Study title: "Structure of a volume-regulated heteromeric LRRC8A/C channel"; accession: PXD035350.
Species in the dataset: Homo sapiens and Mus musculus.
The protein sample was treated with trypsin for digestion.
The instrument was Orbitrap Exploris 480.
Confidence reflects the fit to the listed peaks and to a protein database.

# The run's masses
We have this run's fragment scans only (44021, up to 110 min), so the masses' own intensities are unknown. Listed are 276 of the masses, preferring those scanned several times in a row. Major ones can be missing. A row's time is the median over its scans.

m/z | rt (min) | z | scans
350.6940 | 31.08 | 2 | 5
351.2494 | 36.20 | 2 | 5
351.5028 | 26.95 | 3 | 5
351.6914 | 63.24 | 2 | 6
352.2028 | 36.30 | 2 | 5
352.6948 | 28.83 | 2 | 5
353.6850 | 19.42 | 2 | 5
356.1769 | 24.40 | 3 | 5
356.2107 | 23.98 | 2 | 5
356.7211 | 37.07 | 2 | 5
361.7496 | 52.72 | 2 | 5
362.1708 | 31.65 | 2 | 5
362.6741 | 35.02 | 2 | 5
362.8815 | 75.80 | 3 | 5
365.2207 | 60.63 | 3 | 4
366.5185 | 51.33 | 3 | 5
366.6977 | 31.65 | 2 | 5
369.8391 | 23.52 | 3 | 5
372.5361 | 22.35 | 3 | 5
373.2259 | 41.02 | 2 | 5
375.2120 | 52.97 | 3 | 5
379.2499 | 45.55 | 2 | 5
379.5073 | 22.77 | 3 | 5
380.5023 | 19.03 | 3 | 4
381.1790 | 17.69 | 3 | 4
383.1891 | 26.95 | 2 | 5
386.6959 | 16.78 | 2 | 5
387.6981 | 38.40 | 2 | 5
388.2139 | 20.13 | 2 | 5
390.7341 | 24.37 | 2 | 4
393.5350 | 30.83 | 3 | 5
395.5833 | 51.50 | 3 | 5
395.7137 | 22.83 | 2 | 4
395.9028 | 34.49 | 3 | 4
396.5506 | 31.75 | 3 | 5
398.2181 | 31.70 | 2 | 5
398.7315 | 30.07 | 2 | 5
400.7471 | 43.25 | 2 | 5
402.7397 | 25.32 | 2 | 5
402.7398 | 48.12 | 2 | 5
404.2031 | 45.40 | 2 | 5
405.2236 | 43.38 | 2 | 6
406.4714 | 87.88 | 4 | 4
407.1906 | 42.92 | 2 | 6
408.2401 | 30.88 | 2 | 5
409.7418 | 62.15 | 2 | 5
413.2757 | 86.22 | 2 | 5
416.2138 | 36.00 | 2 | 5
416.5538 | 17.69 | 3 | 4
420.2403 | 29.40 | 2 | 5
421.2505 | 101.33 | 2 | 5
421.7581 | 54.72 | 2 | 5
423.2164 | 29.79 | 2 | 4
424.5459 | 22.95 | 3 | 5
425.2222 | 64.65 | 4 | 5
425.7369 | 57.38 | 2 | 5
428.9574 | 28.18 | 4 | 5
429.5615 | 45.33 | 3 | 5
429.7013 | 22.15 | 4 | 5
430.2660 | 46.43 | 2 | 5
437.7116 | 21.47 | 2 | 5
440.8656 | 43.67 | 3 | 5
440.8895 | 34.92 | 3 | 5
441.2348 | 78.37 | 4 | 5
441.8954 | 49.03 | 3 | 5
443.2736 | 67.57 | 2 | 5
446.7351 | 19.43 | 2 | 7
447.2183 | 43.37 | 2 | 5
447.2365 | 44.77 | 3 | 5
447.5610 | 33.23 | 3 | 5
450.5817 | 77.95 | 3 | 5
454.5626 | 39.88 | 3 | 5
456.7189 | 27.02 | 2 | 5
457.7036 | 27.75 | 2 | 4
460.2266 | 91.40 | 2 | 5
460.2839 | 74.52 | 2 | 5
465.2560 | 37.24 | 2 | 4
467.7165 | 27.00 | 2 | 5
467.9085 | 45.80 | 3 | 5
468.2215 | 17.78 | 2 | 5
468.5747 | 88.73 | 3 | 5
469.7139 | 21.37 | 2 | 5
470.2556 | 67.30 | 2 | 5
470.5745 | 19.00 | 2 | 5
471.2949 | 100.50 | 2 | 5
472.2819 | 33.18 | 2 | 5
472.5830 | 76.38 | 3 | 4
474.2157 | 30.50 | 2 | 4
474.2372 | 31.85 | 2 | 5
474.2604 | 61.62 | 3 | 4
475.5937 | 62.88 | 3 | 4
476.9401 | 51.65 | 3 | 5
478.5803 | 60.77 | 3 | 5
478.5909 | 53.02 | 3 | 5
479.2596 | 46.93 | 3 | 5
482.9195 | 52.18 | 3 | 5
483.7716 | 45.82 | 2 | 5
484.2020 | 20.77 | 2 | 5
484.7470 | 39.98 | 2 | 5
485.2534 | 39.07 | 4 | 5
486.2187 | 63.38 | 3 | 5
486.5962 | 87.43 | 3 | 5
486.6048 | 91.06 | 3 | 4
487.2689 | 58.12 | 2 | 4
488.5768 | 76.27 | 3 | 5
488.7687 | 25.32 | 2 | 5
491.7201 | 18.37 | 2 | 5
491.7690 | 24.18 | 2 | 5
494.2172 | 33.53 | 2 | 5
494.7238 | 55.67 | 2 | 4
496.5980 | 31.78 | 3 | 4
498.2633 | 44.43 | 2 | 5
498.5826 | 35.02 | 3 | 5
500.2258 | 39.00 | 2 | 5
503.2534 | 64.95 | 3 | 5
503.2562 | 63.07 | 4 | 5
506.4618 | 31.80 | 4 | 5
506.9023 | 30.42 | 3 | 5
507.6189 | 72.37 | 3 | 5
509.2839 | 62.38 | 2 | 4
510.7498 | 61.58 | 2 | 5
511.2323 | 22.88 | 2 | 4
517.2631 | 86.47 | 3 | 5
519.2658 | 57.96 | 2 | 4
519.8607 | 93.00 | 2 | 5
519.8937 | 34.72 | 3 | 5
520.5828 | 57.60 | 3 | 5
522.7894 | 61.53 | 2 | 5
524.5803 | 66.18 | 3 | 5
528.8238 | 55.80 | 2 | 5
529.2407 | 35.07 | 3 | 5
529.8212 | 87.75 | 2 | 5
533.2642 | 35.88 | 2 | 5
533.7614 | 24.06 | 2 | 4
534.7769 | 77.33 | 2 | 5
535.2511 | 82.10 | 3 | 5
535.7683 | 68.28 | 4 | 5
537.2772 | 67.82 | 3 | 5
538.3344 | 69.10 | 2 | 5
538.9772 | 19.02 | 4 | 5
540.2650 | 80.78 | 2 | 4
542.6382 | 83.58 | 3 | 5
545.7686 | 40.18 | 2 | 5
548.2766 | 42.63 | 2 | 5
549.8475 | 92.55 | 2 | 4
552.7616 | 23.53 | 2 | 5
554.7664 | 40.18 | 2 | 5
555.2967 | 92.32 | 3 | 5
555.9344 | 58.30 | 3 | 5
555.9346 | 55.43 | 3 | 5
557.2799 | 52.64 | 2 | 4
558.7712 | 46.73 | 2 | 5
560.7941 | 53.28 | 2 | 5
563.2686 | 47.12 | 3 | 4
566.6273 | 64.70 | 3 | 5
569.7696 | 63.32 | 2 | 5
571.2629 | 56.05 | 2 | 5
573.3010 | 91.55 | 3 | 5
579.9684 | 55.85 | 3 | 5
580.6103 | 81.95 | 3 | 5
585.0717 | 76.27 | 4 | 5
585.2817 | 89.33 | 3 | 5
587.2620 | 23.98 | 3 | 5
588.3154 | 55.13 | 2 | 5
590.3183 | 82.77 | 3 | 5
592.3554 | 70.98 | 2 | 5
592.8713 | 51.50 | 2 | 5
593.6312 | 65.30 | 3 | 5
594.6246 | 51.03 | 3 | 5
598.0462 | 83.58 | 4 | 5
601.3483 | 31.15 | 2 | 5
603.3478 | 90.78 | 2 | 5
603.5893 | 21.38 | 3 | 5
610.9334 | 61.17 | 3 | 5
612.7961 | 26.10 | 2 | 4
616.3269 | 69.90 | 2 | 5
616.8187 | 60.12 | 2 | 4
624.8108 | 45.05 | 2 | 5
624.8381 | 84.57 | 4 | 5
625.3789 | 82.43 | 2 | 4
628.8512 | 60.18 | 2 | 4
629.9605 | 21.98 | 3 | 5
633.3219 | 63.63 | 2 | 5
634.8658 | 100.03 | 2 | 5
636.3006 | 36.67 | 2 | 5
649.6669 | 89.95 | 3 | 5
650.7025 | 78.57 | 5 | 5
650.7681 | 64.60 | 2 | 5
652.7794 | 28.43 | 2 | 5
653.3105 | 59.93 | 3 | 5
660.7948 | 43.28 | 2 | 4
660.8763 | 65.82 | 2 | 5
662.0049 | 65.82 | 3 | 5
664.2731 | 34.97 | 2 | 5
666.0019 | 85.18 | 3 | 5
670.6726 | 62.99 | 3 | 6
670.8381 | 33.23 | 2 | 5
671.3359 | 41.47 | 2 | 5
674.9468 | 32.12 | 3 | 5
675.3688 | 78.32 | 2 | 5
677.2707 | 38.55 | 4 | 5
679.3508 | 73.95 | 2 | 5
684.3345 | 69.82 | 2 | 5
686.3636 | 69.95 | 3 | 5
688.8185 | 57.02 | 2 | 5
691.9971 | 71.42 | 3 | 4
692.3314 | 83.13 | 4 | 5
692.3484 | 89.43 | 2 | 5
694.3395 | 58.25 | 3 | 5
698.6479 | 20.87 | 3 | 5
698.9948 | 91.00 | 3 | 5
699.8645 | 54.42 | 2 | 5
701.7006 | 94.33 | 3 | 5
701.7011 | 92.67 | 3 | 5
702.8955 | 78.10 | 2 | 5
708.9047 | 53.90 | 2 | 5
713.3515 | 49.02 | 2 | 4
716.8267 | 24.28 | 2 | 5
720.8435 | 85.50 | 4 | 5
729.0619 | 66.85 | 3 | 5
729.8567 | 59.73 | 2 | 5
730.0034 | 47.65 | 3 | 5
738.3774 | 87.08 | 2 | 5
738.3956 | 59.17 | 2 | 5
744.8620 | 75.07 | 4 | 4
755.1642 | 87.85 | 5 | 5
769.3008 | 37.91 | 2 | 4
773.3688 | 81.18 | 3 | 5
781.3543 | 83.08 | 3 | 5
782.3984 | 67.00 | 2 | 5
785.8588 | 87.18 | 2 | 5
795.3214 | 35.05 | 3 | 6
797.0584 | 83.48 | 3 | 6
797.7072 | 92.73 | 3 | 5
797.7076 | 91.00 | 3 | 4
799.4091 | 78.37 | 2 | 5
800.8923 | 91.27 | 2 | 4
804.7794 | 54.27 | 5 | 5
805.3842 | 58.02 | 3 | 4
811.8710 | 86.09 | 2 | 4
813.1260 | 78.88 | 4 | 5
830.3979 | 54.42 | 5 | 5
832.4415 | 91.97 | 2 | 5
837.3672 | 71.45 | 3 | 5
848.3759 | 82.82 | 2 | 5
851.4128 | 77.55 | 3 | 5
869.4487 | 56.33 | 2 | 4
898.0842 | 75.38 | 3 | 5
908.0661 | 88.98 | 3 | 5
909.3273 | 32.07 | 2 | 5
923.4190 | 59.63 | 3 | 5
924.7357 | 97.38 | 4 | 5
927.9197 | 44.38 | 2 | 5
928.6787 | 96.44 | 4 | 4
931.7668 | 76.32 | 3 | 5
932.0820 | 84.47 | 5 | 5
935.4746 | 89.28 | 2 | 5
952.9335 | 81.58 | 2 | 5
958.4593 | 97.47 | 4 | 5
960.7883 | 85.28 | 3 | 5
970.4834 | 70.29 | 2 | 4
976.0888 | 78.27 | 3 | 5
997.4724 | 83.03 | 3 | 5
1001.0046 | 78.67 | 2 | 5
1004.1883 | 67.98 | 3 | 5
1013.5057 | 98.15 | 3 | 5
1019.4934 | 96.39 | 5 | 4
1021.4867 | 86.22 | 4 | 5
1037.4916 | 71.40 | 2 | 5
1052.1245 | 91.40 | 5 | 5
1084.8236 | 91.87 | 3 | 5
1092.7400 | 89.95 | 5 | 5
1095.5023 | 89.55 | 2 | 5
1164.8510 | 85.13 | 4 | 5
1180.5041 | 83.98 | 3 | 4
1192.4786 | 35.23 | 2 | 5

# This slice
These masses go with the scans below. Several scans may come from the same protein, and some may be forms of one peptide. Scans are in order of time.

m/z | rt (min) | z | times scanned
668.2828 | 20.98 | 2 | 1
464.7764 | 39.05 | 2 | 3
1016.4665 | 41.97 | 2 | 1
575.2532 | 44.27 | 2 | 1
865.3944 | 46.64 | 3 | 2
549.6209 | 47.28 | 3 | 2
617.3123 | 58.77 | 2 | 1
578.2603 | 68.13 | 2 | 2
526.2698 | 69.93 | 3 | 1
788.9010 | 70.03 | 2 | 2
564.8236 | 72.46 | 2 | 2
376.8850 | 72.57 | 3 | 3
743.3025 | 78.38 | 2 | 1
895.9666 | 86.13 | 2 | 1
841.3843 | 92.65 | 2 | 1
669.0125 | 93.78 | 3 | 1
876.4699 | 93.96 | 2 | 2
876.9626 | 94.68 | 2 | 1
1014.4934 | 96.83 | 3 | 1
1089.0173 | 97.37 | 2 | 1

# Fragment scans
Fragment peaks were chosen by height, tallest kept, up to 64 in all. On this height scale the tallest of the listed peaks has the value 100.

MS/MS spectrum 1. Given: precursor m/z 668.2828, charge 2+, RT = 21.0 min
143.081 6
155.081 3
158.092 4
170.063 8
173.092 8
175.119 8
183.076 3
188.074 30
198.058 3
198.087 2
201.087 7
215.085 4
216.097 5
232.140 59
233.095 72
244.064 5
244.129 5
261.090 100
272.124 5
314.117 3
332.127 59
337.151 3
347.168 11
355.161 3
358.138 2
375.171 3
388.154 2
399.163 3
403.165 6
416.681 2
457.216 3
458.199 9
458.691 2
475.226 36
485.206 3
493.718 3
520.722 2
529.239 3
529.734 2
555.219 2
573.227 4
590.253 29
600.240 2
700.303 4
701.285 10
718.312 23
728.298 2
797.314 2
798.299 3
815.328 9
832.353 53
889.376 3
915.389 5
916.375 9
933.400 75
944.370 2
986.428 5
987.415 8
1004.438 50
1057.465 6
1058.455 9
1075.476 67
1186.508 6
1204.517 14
Suggested sequence: MEAATNQDQDGR [99%]
Source protein: Volume-regulated anion channel subunit LRRC8D (LRRC8D, Q7L1W4)
Ion assignments: b2 at 261.090, y8 at 933.400, a2 at 233.095, y10 at 1075.476, b3 at 332.127, y2 at 232.140, y7 at 832.353, y9 at 1004.438, y4 at 475.226, y5 at 590.253, y6 at 718.312, y11 at 1204.517, y3 at 347.168, y6-NH3 at 701.285, y7-NH3 at 815.328, y8-NH3 at 916.375, y4-NH3 at 458.199, y10-NH3 at 1058.455, y1 at 175.119, y9-NH3 at 987.415, int AT at 173.092, int EA at 201.087, int AA at 143.081, y10-H2O at 1057.465, b4 at 403.165, y11-H2O at 1186.508, int AAT at 244.129, y9-H2O at 986.428, y8-H2O at 915.389, int TN at 216.097, int EAA at 272.124, y6-H2O at 700.303, y1-NH3 at 158.092, y5-NH3 at 573.227, int AT-H2O at 155.081, b3-H2O at 314.117, y9-H2O++ at 493.718, y10-H2O++ at 529.239, a4 at 375.171, int EA-H2O at 183.076, y4-H2O at 457.216, y8-NH3++ at 458.691, y7++ at 416.681, y10-NH3++ at 529.734, b6-H2O at 600.240, int TN-H2O at 198.087, int NQD at 358.138, b7-H2O at 728.298

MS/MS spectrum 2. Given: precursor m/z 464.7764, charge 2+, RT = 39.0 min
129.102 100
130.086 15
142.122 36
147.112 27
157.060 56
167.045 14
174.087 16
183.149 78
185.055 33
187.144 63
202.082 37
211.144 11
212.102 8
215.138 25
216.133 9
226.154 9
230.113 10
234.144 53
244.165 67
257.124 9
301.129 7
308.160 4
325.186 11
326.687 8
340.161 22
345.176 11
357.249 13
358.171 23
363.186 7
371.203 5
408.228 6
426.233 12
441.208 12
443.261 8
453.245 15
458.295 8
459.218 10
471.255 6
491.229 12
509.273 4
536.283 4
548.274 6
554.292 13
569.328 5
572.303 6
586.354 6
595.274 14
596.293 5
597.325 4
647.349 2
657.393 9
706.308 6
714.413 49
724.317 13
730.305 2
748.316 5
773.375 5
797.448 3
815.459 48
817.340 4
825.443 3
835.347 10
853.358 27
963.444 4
Suggested sequence: ITGAQTLPK [99%]
Source protein: Volume-regulated anion channel subunit LRRC8D (LRRC8D, Q7L1W4)
Ion assignments: y1-H2O at 129.102, y2 at 244.165, a2 at 187.144, y7 at 714.413, y8 at 815.459, y1 at 147.112, b2 at 215.138, int TGAQ at 358.171, b5-H2O at 453.245, y1-NH3 at 130.086, y3 at 357.249, b6-H2O at 554.292, b4-H2O at 325.186, int TGA at 230.113, int GAQ at 257.124, y2-H2O at 226.154, y6 at 657.393, int TGA-H2O at 212.102, y4 at 458.295, a5 at 443.261, b5 at 471.255, b6 at 572.303, y5 at 586.354, y5-NH3 at 569.328, y8-H2O at 797.448

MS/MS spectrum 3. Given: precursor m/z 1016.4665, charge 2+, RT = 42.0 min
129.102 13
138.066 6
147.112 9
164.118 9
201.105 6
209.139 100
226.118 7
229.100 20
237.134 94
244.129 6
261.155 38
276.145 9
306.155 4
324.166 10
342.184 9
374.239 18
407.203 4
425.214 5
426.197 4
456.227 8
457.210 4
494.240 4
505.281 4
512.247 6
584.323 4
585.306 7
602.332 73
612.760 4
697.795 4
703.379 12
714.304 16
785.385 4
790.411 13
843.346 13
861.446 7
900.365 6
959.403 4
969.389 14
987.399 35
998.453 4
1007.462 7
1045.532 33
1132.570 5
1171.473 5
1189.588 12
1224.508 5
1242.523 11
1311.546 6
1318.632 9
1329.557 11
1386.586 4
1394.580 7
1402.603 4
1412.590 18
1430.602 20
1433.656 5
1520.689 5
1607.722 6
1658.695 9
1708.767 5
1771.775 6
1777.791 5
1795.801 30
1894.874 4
Suggested sequence: HVSTSSDEGSPSASTPMINK [99%]
Source protein: Volume-regulated anion channel subunit LRRC8D (LRRC8D, Q7L1W4)
Ion assignments: a2 at 209.139, b2 at 237.134, y5 at 602.332, y2 at 261.155, b10 at 987.399, y10 at 1045.532, y18 at 1795.801, int PM at 229.100, b15 at 1430.602, y3 at 374.239, b15-H2O at 1412.590, b7 at 714.304, b10-H2O at 969.389, b8 at 843.346, y1-H2O at 129.102, y7 at 790.411, y12 at 1189.588, y6 at 703.379, b14 at 1329.557, b13 at 1242.523, b3 at 324.166, int PMI at 342.184, y1 at 147.112, b17 at 1658.695, y13 at 1318.632, int PMIN at 456.227, p-H2O++ at 1007.462, y5-NH3 at 585.306, y8 at 861.446, int PM-CO at 201.105, y16 at 1607.722, b14-H2O at 1311.546, b9 at 900.365, y2-NH3 at 244.129, b18 at 1771.775, b5 at 512.247, y17 at 1708.767, y15 at 1520.689, y11 at 1132.570, y14 at 1433.656, b13-H2O at 1224.508, y18-H2O at 1777.791, b4 at 425.214, a15 at 1402.603, b4-H2O at 407.203, y4 at 505.281, y19 at 1894.874, b3-H2O at 306.155, a10 at 959.403, b5-H2O at 494.240, b13-H2O++ at 612.760

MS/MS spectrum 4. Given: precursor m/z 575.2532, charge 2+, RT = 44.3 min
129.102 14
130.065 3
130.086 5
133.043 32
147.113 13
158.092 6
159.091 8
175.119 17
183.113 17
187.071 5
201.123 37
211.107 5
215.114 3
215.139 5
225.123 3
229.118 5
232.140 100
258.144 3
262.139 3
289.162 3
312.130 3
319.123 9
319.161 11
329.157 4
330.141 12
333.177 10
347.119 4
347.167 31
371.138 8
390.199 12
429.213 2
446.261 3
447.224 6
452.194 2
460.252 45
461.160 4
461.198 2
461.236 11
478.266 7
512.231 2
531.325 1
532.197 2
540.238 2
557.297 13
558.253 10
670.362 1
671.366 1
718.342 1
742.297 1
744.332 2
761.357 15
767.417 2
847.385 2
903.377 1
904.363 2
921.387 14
Suggested sequence: EVC[+57.0215]WNAAGDK [99%]
Source protein: F-box-like/WD repeat-containing protein TBL1XR1 (TBL1XR1, Q9BZK7)
Ion assignments: a2 at 201.123, imm C(cam) at 133.043, y7 at 761.357, y8 at 921.387, y1-H2O at 129.102, y1 at 147.113, y4 at 390.199, y3 at 319.161, y5 at 461.236, y6-NH3 at 558.253, b3-H2O at 371.138, imm W at 159.091, y1-NH3 at 130.086, b2-H2O at 211.107, b2 at 229.118, int C[+57.0215]WN at 461.160, y2 at 262.139, int C[+57.0215]WNA at 532.197, y8-NH3 at 904.363, y8-H2O++ at 452.194, y7-NH3 at 744.332, y8++ at 461.198, b6-H2O at 742.297, y8-H2O at 903.377

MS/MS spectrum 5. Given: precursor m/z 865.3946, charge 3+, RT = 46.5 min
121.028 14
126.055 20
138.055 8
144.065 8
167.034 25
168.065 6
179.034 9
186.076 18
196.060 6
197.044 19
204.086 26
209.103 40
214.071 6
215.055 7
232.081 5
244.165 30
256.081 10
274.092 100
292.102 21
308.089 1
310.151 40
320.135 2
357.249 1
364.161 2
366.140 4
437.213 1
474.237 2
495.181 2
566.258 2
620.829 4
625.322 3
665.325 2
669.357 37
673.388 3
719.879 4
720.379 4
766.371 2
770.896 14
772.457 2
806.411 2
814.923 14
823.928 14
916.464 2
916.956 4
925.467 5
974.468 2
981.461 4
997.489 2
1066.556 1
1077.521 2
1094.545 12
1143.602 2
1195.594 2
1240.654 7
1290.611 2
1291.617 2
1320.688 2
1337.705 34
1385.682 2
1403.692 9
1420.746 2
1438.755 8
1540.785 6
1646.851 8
Suggested sequence: AHTPPGNAEVTTNIPK and O-linked sugar of composition HexNAc1Hex1NeuAc2 (+947.323 Da), position not fixed by the fragments [90%]
Source protein: Volume-regulated anion channel subunit LRRC8D (LRRC8D, Q7L1W4)
Ion assignments: NeuAc-H2O at 274.092, b3 at 310.151, b2 at 209.103, y13++ at 669.357, y13 at 1337.705, y2 at 244.165, HexNAc at 204.086, NeuAc at 292.102, HexNAc-H2O at 186.076, Y0++ at 823.928, b14 at 1403.692, y14 at 1438.755, HexNAc fragment at 138.055, HexNAc fragment at 144.065, Y0 at 1646.851, y12 at 1240.654, HexNAc-2H2O at 168.065, Y1++ at 925.467, HexHexNAc at 366.140, y12++ at 620.829, y14++ isotope at 720.379, y14++ at 719.879, y6 at 673.388, b13 isotope at 1291.617, y13-NH3 at 1320.688, b13 at 1290.611, y14-H2O at 1420.746, b10 at 974.468, b14-H2O at 1385.682, y7 at 772.457, y11 at 1143.602, int PPGNAE at 566.258, y3 at 357.249, int PPGNA at 437.213

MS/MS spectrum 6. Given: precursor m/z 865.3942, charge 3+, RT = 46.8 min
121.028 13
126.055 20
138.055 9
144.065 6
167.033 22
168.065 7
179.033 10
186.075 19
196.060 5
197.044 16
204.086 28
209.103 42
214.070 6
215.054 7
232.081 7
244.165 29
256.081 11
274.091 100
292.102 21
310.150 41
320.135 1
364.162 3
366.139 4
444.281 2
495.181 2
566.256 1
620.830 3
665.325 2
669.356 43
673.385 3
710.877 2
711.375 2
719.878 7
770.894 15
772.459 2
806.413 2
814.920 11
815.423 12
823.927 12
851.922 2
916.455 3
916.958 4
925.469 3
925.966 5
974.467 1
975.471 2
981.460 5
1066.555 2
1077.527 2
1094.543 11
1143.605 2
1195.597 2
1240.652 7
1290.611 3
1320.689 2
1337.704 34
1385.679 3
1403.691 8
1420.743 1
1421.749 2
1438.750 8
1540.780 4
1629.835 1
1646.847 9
Suggested sequence: AHTPPGNAEVTTNIPK plus O-linked sugar of composition HexNAc1Hex1NeuAc2 (+947.323 Da), site not determined [90%]
Source protein: Volume-regulated anion channel subunit LRRC8D (LRRC8D, Q7L1W4)
Ion assignments: NeuAc-H2O at 274.091, y13++ at 669.356, b2 at 209.103, b3 at 310.150, y13 at 1337.704, y2 at 244.165, HexNAc at 204.086, NeuAc at 292.102, HexNAc-H2O at 186.075, Y0++ at 823.927, Y0 at 1646.847, HexNAc fragment at 138.055, y14 at 1438.750, b14 at 1403.691, y14++ at 719.878, y12 at 1240.652, HexNAc-2H2O at 168.065, HexNAc fragment at 144.065, Y1++ isotope at 925.966, HexHexNAc at 366.139, Y1++ at 925.469, y12++ at 620.830, b13 at 1290.611, y6 at 673.385, b14-H2O at 1385.679, y11 at 1143.605, y13-NH3 at 1320.689, y14-H2O isotope at 1421.749, y7 at 772.459, y14-H2O++ isotope at 711.375, y14-H2O++ at 710.877, b10 isotope at 975.471, int PPGNAE at 566.256, y14-H2O at 1420.743, b10 at 974.467

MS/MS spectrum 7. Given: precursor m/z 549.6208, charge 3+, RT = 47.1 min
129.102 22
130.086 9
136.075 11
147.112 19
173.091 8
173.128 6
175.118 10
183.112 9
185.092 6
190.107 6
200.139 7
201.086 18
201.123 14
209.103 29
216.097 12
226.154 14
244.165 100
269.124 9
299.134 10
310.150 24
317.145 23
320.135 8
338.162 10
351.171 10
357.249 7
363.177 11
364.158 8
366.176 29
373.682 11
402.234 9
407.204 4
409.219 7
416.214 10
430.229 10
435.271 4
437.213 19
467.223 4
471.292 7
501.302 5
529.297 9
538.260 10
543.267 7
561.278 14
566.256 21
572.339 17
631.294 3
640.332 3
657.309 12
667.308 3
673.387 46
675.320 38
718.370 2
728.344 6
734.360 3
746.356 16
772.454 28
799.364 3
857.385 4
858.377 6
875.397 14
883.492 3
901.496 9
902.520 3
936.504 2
Suggested sequence: AHTPPGNAEVTTNIPK [98%]
Source protein: Volume-regulated anion channel subunit LRRC8D (LRRC8D, Q7L1W4)
Ion assignments: y2 at 244.165, y6 at 673.387, b7 at 675.320, int PPGN at 366.176, b2 at 209.103, y7 at 772.454, b3 at 310.150, int TTN at 317.145, y1-H2O at 129.102, int PPGNAE at 566.256, int PPGNA at 437.213, y1 at 147.112, int AE at 201.086, y5 at 572.339, b8 at 746.356, b6 at 561.278, b9 at 875.397, y2-H2O at 226.154, int VT at 201.123, b7-H2O at 657.309, int TN at 216.097, b8++ at 373.682, int TTN-H2O at 299.134, b7++ at 338.162, int VTTN at 416.214, int TTNI at 430.229, b11++ at 538.260, y1-NH3 at 130.086, int PGN at 269.124, y8 at 901.496, int VT-H2O at 183.112, int AE-CO at 173.091, b6-H2O at 543.267, y4 at 471.292, y3 at 357.249, b8-H2O at 728.344, b9-NH3 at 858.377, int VT-CO at 173.128, b9-H2O at 857.385, b4 at 407.204, y8-H2O at 883.492

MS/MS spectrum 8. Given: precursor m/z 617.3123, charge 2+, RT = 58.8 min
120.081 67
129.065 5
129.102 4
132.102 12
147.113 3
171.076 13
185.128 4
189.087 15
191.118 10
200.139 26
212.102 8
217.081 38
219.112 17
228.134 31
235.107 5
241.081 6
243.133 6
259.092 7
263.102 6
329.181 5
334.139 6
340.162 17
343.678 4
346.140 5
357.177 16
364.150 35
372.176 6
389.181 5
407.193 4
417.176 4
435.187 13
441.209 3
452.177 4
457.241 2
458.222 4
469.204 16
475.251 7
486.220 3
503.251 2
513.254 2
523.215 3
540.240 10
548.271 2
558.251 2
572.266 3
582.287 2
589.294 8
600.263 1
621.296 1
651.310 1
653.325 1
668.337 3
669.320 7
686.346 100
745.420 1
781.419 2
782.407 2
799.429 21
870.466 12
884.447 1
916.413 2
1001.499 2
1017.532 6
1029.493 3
Suggested sequence: TDFALPNQEAK [90%]
Source protein: Volume-regulated anion channel subunit LRRC8D (LRRC8D, Q7L1W4)
Ion assignments: y6 at 686.346, imm F at 120.081, b2 at 217.081, b3 at 364.150, y2-H2O at 200.139, y7 at 799.429, int FA at 219.112, int PNQ at 340.162, int PNQE at 469.204, a2 at 189.087, b4 at 435.187, y8 at 870.466, int PNQEA at 540.240, int FA-CO at 191.118, int PN at 212.102, y5 at 589.294, y4 at 475.251, y6-NH3 at 669.320, int DFA at 334.139, y9 at 1017.532, int DF at 263.102, y3-H2O at 329.181, b3-H2O at 346.140, int DF-CO at 235.107, y4-NH3 at 458.222, y6++ at 343.678, y1-H2O at 129.102, b4-H2O at 417.176, a4 at 407.193, int AL at 185.128, y1 at 147.113, y6-H2O at 668.337, y5-NH3 at 572.266, y4-H2O at 457.241, b5 at 548.271, y7-H2O at 781.419, y7-NH3 at 782.407

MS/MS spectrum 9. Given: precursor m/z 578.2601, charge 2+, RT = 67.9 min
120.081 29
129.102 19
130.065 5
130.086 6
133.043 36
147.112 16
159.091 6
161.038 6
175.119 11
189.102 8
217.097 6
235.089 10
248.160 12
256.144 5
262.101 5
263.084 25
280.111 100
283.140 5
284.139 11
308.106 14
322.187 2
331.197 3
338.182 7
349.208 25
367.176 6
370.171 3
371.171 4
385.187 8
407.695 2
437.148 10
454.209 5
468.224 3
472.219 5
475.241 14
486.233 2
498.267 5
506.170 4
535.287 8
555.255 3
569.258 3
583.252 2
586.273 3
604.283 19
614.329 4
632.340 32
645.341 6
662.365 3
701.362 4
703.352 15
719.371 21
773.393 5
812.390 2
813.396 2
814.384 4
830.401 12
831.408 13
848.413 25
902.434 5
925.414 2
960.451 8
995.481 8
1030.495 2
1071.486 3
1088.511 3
Suggested sequence: C[+57.0215]FESPWTTK [99%]
Source protein: Volume-regulated anion channel subunit LRRC8D (LRRC8D, Q7L1W4)
Ion assignments: a2 at 280.111, a1 at 133.043, y5 at 632.340, imm F at 120.081, y7 at 848.413, y3 at 349.208, y6 at 719.371, y1-H2O at 129.102, y1 at 147.112, b2 at 308.106, y2 at 248.160, y7-H2O at 830.401, int PW at 284.139, b3 at 437.148, y8 at 995.481, int PWT at 385.187, y4 at 535.287, y1-NH3 at 130.086, imm W at 159.091, int PWT-H2O at 367.176, int PW-CO at 256.144, int SPWT at 472.219, y6-H2O at 701.362, int SPW at 371.171, y5-H2O at 614.329, b4-H2O at 506.170, y3-H2O at 331.197, p-H2O++ at 569.258, int PWTT at 486.233
Further peaks fit a co-eluting peptide: KPGQSFQEQVEHYR, 3+, precursor 578.28. Ions: y1 at 175.119, y2 at 338.182, y3 at 475.241, b5 at 498.267, y4 at 604.283, y5 at 703.352, b7 at 773.393, y6 at 831.408, b8 at 902.434, y7 at 960.451, b9 at 1030.495, y8 at 1088.511

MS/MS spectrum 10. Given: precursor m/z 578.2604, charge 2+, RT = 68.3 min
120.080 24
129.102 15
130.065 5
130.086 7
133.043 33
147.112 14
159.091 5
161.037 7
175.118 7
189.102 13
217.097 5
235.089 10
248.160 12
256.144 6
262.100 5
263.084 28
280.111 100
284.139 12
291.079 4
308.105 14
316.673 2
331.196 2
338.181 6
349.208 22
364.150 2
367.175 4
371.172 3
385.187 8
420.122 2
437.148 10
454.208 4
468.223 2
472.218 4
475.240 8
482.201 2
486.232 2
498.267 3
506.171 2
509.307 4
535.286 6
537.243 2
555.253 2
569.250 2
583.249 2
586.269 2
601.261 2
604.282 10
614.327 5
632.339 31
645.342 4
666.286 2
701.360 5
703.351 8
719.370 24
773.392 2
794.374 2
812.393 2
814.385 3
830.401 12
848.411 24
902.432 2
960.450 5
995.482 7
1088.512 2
Same precursor as scan 9 and at about the same time. Shared peaks include scan 9's y1, y2, y3, y4, y5, y6, y7 and y8.
Suggested sequence: C[+57.0215]FESPWTTK [99%]
Source protein: Volume-regulated anion channel subunit LRRC8D (LRRC8D, Q7L1W4)
Ion assignments: a2 at 280.111, a1 at 133.043, y5 at 632.339, y6 at 719.370, y7 at 848.411, imm F at 120.080, y3 at 349.208, y1-H2O at 129.102, y1 at 147.112, b2 at 308.105, int PW at 284.139, y2 at 248.160, y7-H2O at 830.401, b3 at 437.148, int PWT at 385.187, y1-NH3 at 130.086, y8 at 995.482, y4 at 535.286, int PW-CO at 256.144, imm W at 159.091, y6-H2O at 701.360, y5-H2O at 614.327, int PWT-H2O at 367.175, int SPWT at 472.218, int SPW at 371.172, p-H2O++ at 569.250, y3-H2O at 331.196, b4-H2O at 506.171, y5++ at 316.673, int PWTT at 486.232, int FES at 364.150
Further peaks fit a co-eluting peptide: KPGQSFQEQVEHYR, 3+, precursor 578.28. Ions: y1 at 175.118, y2 at 338.181, y3 at 475.240, b5 at 498.267, y4 at 604.282, y5 at 703.351, b7 at 773.392, b8 at 902.432, y7 at 960.450, y8 at 1088.512

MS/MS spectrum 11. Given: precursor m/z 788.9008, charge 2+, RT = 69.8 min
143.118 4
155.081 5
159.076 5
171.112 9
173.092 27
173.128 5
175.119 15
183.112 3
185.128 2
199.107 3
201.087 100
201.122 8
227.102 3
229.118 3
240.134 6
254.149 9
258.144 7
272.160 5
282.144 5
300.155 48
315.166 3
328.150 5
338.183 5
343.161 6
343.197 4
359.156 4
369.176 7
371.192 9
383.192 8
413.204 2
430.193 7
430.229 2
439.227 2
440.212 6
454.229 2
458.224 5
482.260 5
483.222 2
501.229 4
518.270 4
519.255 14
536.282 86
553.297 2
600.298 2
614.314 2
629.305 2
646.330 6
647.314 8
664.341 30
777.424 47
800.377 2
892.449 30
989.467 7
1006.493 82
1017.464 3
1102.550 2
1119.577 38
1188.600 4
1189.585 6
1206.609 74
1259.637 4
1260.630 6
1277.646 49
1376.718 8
Suggested sequence: AEVASLNDIQPTYR [99%]
Source protein: Volume-regulated anion channel subunit LRRC8D (LRRC8D, Q7L1W4)
Ion assignments: b2 at 201.087, y4 at 536.282, y8 at 1006.493, y10 at 1206.609, y11 at 1277.646, b3 at 300.155, y6 at 777.424, y9 at 1119.577, y5 at 664.341, y7 at 892.449, a2 at 173.092, y1 at 175.119, y4-NH3 at 519.255, b4 at 371.192, int VA at 171.112, y5-NH3 at 647.314, int SL at 201.122, y12 at 1376.718, y8-NH3 at 989.467, int VAS at 258.144, int SLND at 430.193, int VAS-H2O at 240.134, int LND at 343.161, y10-NH3 at 1189.585, y5-H2O at 646.330, b5-H2O at 440.212, y11-NH3 at 1260.630, int SL-CO at 173.128, a3 at 272.160, int AS at 159.076, y2 at 338.183, b3-H2O at 282.144, b5 at 458.224, y11-H2O at 1259.637, y10-H2O at 1188.600, y4-H2O at 518.270, int VA-CO at 143.118, a4 at 343.197, int EV at 229.118, int SLN at 315.166, int PT at 199.107, int SL-H2O at 183.112, b6-H2O at 553.297, y9-NH3 at 1102.550, int DIQP at 454.229, y3 at 439.227, b8 at 800.377, a5 at 430.229

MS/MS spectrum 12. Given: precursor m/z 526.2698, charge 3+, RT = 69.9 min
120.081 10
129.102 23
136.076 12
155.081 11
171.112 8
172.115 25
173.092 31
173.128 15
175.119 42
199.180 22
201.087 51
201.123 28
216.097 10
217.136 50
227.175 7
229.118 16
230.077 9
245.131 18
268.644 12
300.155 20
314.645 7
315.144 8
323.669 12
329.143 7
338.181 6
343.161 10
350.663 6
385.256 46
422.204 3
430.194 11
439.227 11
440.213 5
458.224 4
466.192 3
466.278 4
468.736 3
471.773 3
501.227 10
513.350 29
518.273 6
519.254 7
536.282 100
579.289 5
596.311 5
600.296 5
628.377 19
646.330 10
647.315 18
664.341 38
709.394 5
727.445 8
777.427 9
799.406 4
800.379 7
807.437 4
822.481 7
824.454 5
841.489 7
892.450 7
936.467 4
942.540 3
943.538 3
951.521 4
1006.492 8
The same neutral mass as scan 11, at another charge and at about the same time. Recurring here: scan 11's y1, y2, y3, y4, y5, y6, y7 and y8.
Suggested sequence: AEVASLNDIQPTYR [99%]
Source protein: Volume-regulated anion channel subunit LRRC8D (LRRC8D, Q7L1W4)
Ion assignments: y4 at 536.282, b2 at 201.087, y1 at 175.119, y5 at 664.341, a2 at 173.092, int SL at 201.123, b3 at 300.155, y5-NH3 at 647.315, int EV at 229.118, int SL-CO at 173.128, imm Y at 136.076, y5-H2O++ at 323.669, y4++ at 268.644, y3 at 439.227, int SLND at 430.194, int LND at 343.161, y5-H2O at 646.330, int ND at 230.077, y6 at 777.427, int VA at 171.112, y8 at 1006.492, y4-NH3 at 519.254, b8 at 800.379, y7 at 892.450, y2 at 338.181, y4-H2O at 518.273, b5-H2O at 440.213, b5 at 458.224, y3-NH3 at 422.204

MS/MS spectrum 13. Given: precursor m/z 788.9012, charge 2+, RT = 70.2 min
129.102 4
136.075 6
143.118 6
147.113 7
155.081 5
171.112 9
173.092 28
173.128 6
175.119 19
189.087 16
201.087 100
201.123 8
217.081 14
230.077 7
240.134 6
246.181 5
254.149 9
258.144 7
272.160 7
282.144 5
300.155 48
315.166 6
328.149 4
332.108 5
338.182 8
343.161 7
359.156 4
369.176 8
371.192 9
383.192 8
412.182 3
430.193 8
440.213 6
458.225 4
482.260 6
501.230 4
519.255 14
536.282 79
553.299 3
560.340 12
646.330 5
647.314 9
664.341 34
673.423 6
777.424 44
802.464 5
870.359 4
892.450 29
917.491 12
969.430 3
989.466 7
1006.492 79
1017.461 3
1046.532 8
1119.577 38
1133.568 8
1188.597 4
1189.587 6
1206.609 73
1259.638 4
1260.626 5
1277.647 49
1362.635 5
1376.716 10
Same neutral mass as scan 12, at another charge and at about the same time. Shared peaks include scan 12's b5, y1, y2, y4, y5, y6, y7 and y8.
Suggested sequence: AEVASLNDIQPTYR [99%]
Source protein: Volume-regulated anion channel subunit LRRC8D (LRRC8D, Q7L1W4)
Ion assignments: b2 at 201.087, y8 at 1006.492, y4 at 536.282, y10 at 1206.609, y11 at 1277.647, b3 at 300.155, y6 at 777.424, y9 at 1119.577, y5 at 664.341, y7 at 892.450, a2 at 173.092, y1 at 175.119, y4-NH3 at 519.255, y12 at 1376.716, int VA at 171.112, b4 at 371.192, y5-NH3 at 647.314, int SLND at 430.193, y2 at 338.182, int SL at 201.123, int ND at 230.077, y8-NH3 at 989.466, int VAS at 258.144, a3 at 272.160, int LND at 343.161, b5-H2O at 440.213, int SL-CO at 173.128, int SLN at 315.166, imm Y at 136.075, int VAS-H2O at 240.134, y10-NH3 at 1189.587, int VA-CO at 143.118, y5-H2O at 646.330, y11-NH3 at 1260.626, b3-H2O at 282.144, b5 at 458.225, y11-H2O at 1259.638, y10-H2O at 1188.597, b6-H2O at 553.299

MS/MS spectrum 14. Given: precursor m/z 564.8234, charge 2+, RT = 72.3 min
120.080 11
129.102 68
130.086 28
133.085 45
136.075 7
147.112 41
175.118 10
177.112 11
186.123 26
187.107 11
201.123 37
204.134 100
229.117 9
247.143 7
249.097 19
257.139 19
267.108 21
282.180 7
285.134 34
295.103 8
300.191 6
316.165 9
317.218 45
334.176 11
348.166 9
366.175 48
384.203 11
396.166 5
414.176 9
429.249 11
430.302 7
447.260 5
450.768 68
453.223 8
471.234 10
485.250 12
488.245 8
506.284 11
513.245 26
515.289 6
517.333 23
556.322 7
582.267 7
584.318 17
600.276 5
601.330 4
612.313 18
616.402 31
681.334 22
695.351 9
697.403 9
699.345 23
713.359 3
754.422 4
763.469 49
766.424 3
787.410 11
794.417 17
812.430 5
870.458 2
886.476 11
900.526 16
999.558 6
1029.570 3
Suggested sequence: VEHFVSILGK [99%]
Source protein: Volume-regulated anion channel subunit LRRC8D (LRRC8D, Q7L1W4)
Ion assignments: y2 at 204.134, y8++ at 450.768, y1-H2O at 129.102, y7 at 763.469, b3 at 366.175, y3 at 317.218, y1 at 147.112, a2 at 201.123, int HF at 285.134, y6 at 616.402, y1-NH3 at 130.086, b4 at 513.245, y2-H2O at 186.123, y5 at 517.333, b6 at 699.345, b6-H2O at 681.334, int EH at 267.108, int EH-H2O at 249.097, int HF-CO at 257.139, b5 at 612.313, a5 at 584.318, b7-H2O at 794.417, y8 at 900.526, a4 at 485.250, y2-NH3 at 187.107, int HFV at 384.203, y9-H2O++ at 506.284, imm F at 120.080, int FVS at 334.176, int HFVS at 471.234, b3-H2O at 348.166, int EHF at 414.176, b2 at 229.117, int FVS-H2O at 316.165, int FV at 247.143, y4 at 430.302, y9++ at 515.289, y3-NH3 at 300.191, b7 at 812.430, int FVSI at 447.260, int EHF-H2O at 396.166, y9 at 1029.570

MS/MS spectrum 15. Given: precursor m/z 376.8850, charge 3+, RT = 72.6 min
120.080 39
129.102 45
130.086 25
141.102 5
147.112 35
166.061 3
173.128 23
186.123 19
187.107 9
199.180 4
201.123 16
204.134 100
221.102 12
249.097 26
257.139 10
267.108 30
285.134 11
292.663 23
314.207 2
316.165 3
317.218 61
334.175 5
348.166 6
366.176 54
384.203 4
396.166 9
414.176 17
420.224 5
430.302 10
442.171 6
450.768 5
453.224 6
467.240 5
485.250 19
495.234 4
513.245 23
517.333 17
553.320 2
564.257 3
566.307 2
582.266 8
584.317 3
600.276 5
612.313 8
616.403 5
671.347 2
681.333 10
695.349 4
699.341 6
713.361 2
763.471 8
The same neutral mass as scan 14, at another charge and at about the same time. Shared peaks include that scan's y1, y2, y3, y4, y5, y6, y7 and y8++.
Suggested sequence: VEHFVSILGK [99%]
Source protein: Volume-regulated anion channel subunit LRRC8D (LRRC8D, Q7L1W4)
Ion assignments: y2 at 204.134, y3 at 317.218, b3 at 366.176, y1-H2O at 129.102, imm F at 120.080, y1 at 147.112, int EH at 267.108, int EH-H2O at 249.097, y1-NH3 at 130.086, b4 at 513.245, y2-H2O at 186.123, a4 at 485.250, y5 at 517.333, int EHF at 414.176, a2 at 201.123, int HF at 285.134, b6-H2O at 681.333, int HF-CO at 257.139, y4 at 430.302, int EHF-H2O at 396.166, y2-NH3 at 187.107, y7 at 763.471, b5 at 612.313, b3-H2O at 348.166, b6 at 699.341, y8++ at 450.768, int FVS at 334.175, y6 at 616.403, b4-H2O at 495.234, int HFV at 384.203, a5 at 584.317, int FVS-H2O at 316.165, int SIL at 314.207, a6 at 671.347

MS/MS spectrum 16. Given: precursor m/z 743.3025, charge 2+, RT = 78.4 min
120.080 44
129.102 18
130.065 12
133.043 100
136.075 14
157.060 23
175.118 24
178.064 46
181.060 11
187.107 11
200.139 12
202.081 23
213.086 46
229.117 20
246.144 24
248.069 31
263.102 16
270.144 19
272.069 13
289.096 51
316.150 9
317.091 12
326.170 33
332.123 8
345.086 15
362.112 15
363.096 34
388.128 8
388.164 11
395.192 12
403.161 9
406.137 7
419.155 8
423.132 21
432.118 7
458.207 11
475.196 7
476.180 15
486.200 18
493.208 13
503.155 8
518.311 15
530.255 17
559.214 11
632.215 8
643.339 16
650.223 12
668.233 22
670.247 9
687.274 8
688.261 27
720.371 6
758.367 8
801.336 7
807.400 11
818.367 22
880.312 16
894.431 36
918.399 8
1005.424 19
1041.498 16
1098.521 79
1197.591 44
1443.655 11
Suggested sequence: FDC[+57.0215]SSAPDIC[+57.0215]SNL [99%]
Source protein: DnaJ homolog subfamily C member 10 (DNAJC10, Q8IXB1)
Ion assignments: imm C(cam) at 133.043, imm F at 120.080, y2 at 246.144, b6 at 668.233, y7 at 818.367, b3 at 423.132, y2-NH3 at 229.117, b2 at 263.102, b8 at 880.312, y4-NH3 at 476.180, y4 at 493.208, b6-H2O at 650.223, y3-NH3 at 316.150, y4-H2O at 475.196, y7-NH3 at 801.336

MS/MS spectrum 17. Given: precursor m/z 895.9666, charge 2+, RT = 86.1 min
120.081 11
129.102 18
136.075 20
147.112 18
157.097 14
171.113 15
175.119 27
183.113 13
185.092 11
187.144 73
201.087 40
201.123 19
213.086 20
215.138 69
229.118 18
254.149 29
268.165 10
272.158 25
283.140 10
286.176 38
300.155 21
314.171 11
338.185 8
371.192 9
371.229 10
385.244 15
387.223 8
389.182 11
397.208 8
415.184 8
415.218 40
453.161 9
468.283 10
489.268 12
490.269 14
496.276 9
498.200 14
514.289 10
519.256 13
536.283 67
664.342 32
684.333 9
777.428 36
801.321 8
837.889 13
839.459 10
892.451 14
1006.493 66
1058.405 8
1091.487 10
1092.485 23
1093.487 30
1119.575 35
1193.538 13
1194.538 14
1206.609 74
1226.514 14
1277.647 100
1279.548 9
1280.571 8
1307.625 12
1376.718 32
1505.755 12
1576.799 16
Relative to scan 13, this peptide measures about 214.13 Da heavier. Recurring here: that scan's y5, y6, y7, y8, y9, y10, y11 and y12. Moved by the same mass: that scan's b2 to 415.218 (b4 here), b3 to 514.289 (b5 here).
Suggested sequence: TLAEVASLNDIQPTYR [99%]
Source protein: Volume-regulated anion channel subunit LRRC8D (LRRC8D, Q7L1W4)
Ion assignments: y11 at 1277.647, y10 at 1206.609, a2 at 187.144, b2 at 215.138, y4 at 536.283, y8 at 1006.493, b4 at 415.218, int AE at 201.087, b3 at 286.176, y6 at 777.428, y9 at 1119.575, y5 at 664.342, y12 at 1376.718, int ASL-H2O at 254.149, y1 at 175.119, int ASL at 272.158, int AEV at 300.155, imm Y at 136.075, int SL at 201.123, int EV at 229.118, y14 at 1576.799, int VA at 171.113, y7 at 892.451, y4-NH3 at 519.256, int SL-H2O at 183.113, y13 at 1505.755, int LAE at 314.171, b3-H2O at 268.165, b5 at 514.289, int VASL at 371.229, int AEVA at 371.192, b5-H2O at 496.276, b4-H2O at 397.208, y2 at 338.185, a4 at 387.223

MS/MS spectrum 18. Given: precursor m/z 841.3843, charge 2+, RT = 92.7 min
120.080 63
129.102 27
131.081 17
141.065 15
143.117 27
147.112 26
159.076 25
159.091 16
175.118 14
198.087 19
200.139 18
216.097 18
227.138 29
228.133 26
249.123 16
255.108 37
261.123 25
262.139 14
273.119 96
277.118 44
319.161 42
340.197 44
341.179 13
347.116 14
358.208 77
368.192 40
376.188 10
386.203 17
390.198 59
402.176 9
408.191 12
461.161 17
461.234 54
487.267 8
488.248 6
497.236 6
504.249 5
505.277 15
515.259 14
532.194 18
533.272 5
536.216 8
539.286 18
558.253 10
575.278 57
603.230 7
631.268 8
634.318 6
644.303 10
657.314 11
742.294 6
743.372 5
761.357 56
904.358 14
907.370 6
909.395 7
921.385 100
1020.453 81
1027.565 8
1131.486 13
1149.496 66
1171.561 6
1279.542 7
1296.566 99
Against scan 4, the neutral mass is about 532.26 Da heavier. Shared peaks include that scan's y1, y2, y3, y4, y5, y7 and y8.
Suggested sequence: GTGGIFEVC[+57.0215]WNAAGDK [99%]
Source protein: F-box-like/WD repeat-containing protein TBL1XR1 (TBL1XR1, Q9BZK7)
Ion assignments: y8 at 921.385, y11 at 1296.566, b4 at 273.119, y9 at 1020.453, a5 at 358.208, y10 at 1149.496, imm F at 120.080, y4 at 390.198, y6 at 575.278, y7 at 761.357, y5 at 461.234, int FE at 277.118, y3 at 319.161, b5-H2O at 368.192, b4-H2O at 255.108, y1-H2O at 129.102, int GGI at 228.133, y1 at 147.112, b2 at 159.076, b3-H2O at 198.087, int C[+57.0215]WNA at 532.194, b3 at 216.097, int C[+57.0215]WN at 461.161, b5 at 386.203, a2 at 131.081, int FE-CO at 249.123, imm W at 159.091, a6 at 505.277, b2-H2O at 141.065, y2 at 262.139, b6-H2O at 515.259, int C[+57.0215]W at 347.116, y8-NH3 at 904.358, y10-H2O at 1131.486, int FEV at 376.188, y6-NH3 at 558.253, b7-H2O at 644.303, int FEVC[+57.0215] at 536.216, y11-NH3 at 1279.542, b8-H2O at 743.372, b6 at 533.272

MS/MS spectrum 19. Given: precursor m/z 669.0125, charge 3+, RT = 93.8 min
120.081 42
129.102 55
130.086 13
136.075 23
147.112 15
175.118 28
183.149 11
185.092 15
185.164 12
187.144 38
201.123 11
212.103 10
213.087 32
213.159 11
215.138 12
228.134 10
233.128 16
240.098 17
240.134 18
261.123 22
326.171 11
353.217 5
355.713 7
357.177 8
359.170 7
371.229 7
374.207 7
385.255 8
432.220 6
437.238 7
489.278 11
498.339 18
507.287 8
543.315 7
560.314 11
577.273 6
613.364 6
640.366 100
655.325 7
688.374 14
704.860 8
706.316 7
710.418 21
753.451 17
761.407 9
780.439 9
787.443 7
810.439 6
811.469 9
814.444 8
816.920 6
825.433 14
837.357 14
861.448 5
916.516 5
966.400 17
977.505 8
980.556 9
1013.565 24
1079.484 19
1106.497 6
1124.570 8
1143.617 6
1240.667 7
Suggested sequence: TTNDISFGTSAVTPDIPLR [90%]
Source protein: Volume-regulated anion channel subunit LRRC8D (LRRC8D, Q7L1W4)
Ion assignments: imm F at 120.081, y1 at 175.118, y6 at 710.418, y4 at 498.339, b2-H2O at 185.092, y7 at 811.469, y3 at 385.255, y6++ at 355.713, y5 at 613.364

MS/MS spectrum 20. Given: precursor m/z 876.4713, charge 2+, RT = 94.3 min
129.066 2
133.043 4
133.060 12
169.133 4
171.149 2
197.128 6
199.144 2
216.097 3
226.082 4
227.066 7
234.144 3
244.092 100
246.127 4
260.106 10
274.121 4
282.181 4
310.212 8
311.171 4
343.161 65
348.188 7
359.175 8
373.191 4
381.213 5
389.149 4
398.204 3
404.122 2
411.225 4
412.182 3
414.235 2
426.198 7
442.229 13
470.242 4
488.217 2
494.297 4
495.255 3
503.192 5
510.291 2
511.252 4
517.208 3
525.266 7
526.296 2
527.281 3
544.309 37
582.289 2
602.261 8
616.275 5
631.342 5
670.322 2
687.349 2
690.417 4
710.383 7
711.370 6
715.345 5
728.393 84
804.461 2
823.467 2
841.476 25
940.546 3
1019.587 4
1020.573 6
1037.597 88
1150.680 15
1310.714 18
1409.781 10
Suggested sequence: DQVVC[+57.0215]LPVLPSPVNSK [99%]
Source protein: Volume-regulated anion channel subunit LRRC8D (LRRC8D, Q7L1W4)
Ion assignments: b2 at 244.092, y10 at 1037.597, y7 at 728.393, b3 at 343.161, y5 at 544.309, y8 at 841.476, y12 at 1310.714, y11 at 1150.680, b4 at 442.229, int VC[+57.0215] at 260.106, y13 at 1409.781, b5 at 602.261, int LPV at 310.212, int VVC[+57.0215] at 359.175, b2-NH3 at 227.066, y3 at 348.188, y7-H2O at 710.383, int PV at 197.128, y7-NH3 at 711.370, y10-NH3 at 1020.573, int PSPV at 381.213, y6 at 631.342, b6 at 715.345, int PVLPS at 494.297, y10-H2O at 1019.587, int PVN at 311.171, int C[+57.0215]L-CO at 246.127, int VC[+57.0215]L at 373.191, b2-H2O at 226.082, int VC[+57.0215]LP at 470.242, imm C(cam) at 133.043, int C[+57.0215]L at 274.121, int PV-CO at 169.133, int PSPVN at 495.255, a2 at 216.097, y5-NH3 at 527.281, int SPVN at 398.204, y9 at 940.546, y2 at 234.144, int PSPVNS at 582.289, a6 at 687.349, int VV at 199.144, y5-H2O at 526.296, int VV-CO at 171.149, y8-H2O at 823.467, a4 at 414.235

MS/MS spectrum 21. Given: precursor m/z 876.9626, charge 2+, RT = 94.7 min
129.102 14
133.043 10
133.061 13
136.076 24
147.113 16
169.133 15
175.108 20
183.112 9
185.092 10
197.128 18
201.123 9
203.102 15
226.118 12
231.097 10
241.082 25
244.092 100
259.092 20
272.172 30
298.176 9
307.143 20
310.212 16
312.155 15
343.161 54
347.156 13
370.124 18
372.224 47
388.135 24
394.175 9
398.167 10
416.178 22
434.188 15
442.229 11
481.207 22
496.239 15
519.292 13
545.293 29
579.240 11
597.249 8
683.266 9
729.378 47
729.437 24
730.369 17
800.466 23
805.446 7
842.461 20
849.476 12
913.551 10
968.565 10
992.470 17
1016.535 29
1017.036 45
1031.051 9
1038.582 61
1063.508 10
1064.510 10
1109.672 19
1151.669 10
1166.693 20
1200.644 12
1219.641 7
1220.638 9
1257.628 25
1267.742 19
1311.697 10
Compared with scan 20, this peptide measures about 0.98 Da heavier. The peaks in common include that scan's b2, b3 and b4. Moved by the same mass: scan 20's y5 to 545.293, y7 to 729.378, y8 to 842.461, y10 to 1038.582, y11 to 1151.669.
Suggested sequence: DQVVC[+57.0215]LPVLPSPVN[+0.9840]SK [85%]
Source protein: Volume-regulated anion channel subunit LRRC8D (LRRC8D, Q7L1W4)
Ion assignments: b2 at 244.092, y10 at 1038.582, b3 at 343.161, y7 at 729.378, y5 at 545.293, y8 at 842.461, y1 at 147.113, int LPV at 310.212, int PSPVN[+0.9840] at 496.239, int PVN[+0.9840] at 312.155, y1-H2O at 129.102, b4 at 442.229, y11 at 1151.669, imm C(cam) at 133.043, y12 at 1311.697, int LPS at 298.176

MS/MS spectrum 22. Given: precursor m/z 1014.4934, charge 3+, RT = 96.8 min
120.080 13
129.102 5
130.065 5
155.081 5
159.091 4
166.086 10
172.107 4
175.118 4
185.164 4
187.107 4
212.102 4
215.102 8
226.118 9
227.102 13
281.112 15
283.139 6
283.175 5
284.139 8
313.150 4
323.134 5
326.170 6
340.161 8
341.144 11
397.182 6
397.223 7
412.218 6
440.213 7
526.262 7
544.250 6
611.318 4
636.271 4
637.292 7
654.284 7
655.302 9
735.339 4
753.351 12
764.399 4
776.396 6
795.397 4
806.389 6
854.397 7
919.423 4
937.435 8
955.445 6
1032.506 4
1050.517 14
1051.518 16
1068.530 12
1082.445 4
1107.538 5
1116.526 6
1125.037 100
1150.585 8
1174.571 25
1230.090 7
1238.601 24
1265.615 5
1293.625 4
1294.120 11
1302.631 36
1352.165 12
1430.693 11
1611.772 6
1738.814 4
Suggested sequence: ESVNSHVTTLGPQNFPANDKEPWLVDF [90%]
Source protein: DnaJ homolog subfamily C member 10 (DNAJC10, Q8IXB1)
Ion assignments: b10-H2O isotope at 1051.518, y2 at 281.112, b10-H2O at 1050.517, imm F at 120.080, int EP at 227.102, b10 at 1068.530, b7 at 753.351, y12 at 1430.693, y1 at 166.086, int PANDKE at 655.302, int PQ at 226.118, b9-H2O at 937.435, int VD at 215.102, int PW at 284.139, int PQN at 340.161, int EPWL at 526.262, int PWL at 397.223, b8 at 854.397, b6 at 654.284, int GPQ at 283.139, b9 at 955.445, y6 at 776.396, b15++ at 806.389, int GPQN at 397.182, b15 at 1611.772, b11-H2O at 1107.538, int GP at 155.081, b6-H2O at 636.271, imm W at 159.091, b7-H2O at 735.339, int PWLVD at 611.318, int SV at 187.107

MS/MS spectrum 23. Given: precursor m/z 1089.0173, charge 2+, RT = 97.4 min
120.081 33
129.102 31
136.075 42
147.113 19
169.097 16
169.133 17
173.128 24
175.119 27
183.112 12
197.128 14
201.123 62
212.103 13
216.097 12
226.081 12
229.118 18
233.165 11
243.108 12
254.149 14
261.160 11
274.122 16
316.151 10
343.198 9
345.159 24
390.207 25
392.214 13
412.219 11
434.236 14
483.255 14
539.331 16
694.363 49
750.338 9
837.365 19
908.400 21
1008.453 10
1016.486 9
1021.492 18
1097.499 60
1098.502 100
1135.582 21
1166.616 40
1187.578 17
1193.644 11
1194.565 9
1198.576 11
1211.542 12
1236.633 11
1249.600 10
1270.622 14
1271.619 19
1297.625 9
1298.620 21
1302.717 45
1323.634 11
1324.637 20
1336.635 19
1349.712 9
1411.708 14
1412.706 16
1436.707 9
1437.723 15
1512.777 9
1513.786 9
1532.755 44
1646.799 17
Suggested sequence: IC[+57.0215]AWNPVSDLLASGSGDSTAR [99%]
Source protein: F-box-like/WD repeat-containing protein TBL1XR1 (TBL1XR1, Q9BZK7) (or a close relative)
Ion assignments: y16 at 1532.755, y1 at 175.119, b3 at 345.159, y10 at 908.400, y9 at 837.365, y14 at 1336.635, y11 at 1021.492, y17 at 1646.799, b2 at 274.122, y4 at 434.236, b12-NH3 at 1323.634, y13 at 1249.600, y8 at 750.338

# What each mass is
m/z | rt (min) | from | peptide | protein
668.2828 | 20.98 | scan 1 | MEAATNQDQDGR | LRRC8D
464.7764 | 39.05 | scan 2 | ITGAQTLPK | LRRC8D
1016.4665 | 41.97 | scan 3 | HVSTSSDEGSPSASTPMINK | LRRC8D
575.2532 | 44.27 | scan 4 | EVC[+57.0215]WNAAGDK | TBL1XR1
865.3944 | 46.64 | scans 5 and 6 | AHTPPGNAEVTTNIPK plus O-linked sugar of composition HexNAc1Hex1NeuAc2 (+947.323 Da), site not determined | LRRC8D
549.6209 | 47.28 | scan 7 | AHTPPGNAEVTTNIPK | LRRC8D
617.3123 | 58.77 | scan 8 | TDFALPNQEAK | LRRC8D
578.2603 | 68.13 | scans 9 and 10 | C[+57.0215]FESPWTTK | LRRC8D
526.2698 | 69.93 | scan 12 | AEVASLNDIQPTYR | LRRC8D
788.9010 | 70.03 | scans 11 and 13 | AEVASLNDIQPTYR | LRRC8D
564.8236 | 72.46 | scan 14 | VEHFVSILGK | LRRC8D
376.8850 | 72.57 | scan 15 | VEHFVSILGK | LRRC8D
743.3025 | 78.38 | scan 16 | FDC[+57.0215]SSAPDIC[+57.0215]SNL | DNAJC10
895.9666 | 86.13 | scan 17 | TLAEVASLNDIQPTYR | LRRC8D
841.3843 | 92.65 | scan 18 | GTGGIFEVC[+57.0215]WNAAGDK | TBL1XR1
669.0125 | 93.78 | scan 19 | TTNDISFGTSAVTPDIPLR | LRRC8D
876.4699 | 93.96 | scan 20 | DQVVC[+57.0215]LPVLPSPVNSK | LRRC8D
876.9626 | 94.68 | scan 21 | DQVVC[+57.0215]LPVLPSPVN[+0.9840]SK | LRRC8D
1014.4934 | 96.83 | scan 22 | ESVNSHVTTLGPQNFPANDKEPWLVDF | DNAJC10
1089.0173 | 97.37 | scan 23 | IC[+57.0215]AWNPVSDLLASGSGDSTAR | TBL1XR1 (or a close relative)

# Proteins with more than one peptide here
- Scans 1, 2, 3, 5, 6, 7, 8, 9, 10, 11, 12, 13, 14, 15, 17, 19, 20 and 21: 11 peptides of Volume-regulated anion channel subunit LRRC8D (LRRC8D, Q7L1W4). These scans cover residues 3-18, 50-112, 118-128, 193-211 and 228-256 of its 858 residues.
- Scans 4, 18 and 23: 3 peptides of F-box-like/WD repeat-containing protein TBL1XR1 (TBL1XR1, Q9BZK7). These scans cover residues 174-194 and 482-497 of its 514 residues. 1 of the peptides could also come from a close relative.
- Scans 16 and 22: 2 peptides of DnaJ homolog subfamily C member 10 (DNAJC10, Q8IXB1). These scans cover residues 401-413 and 449-475 of its 793 residues.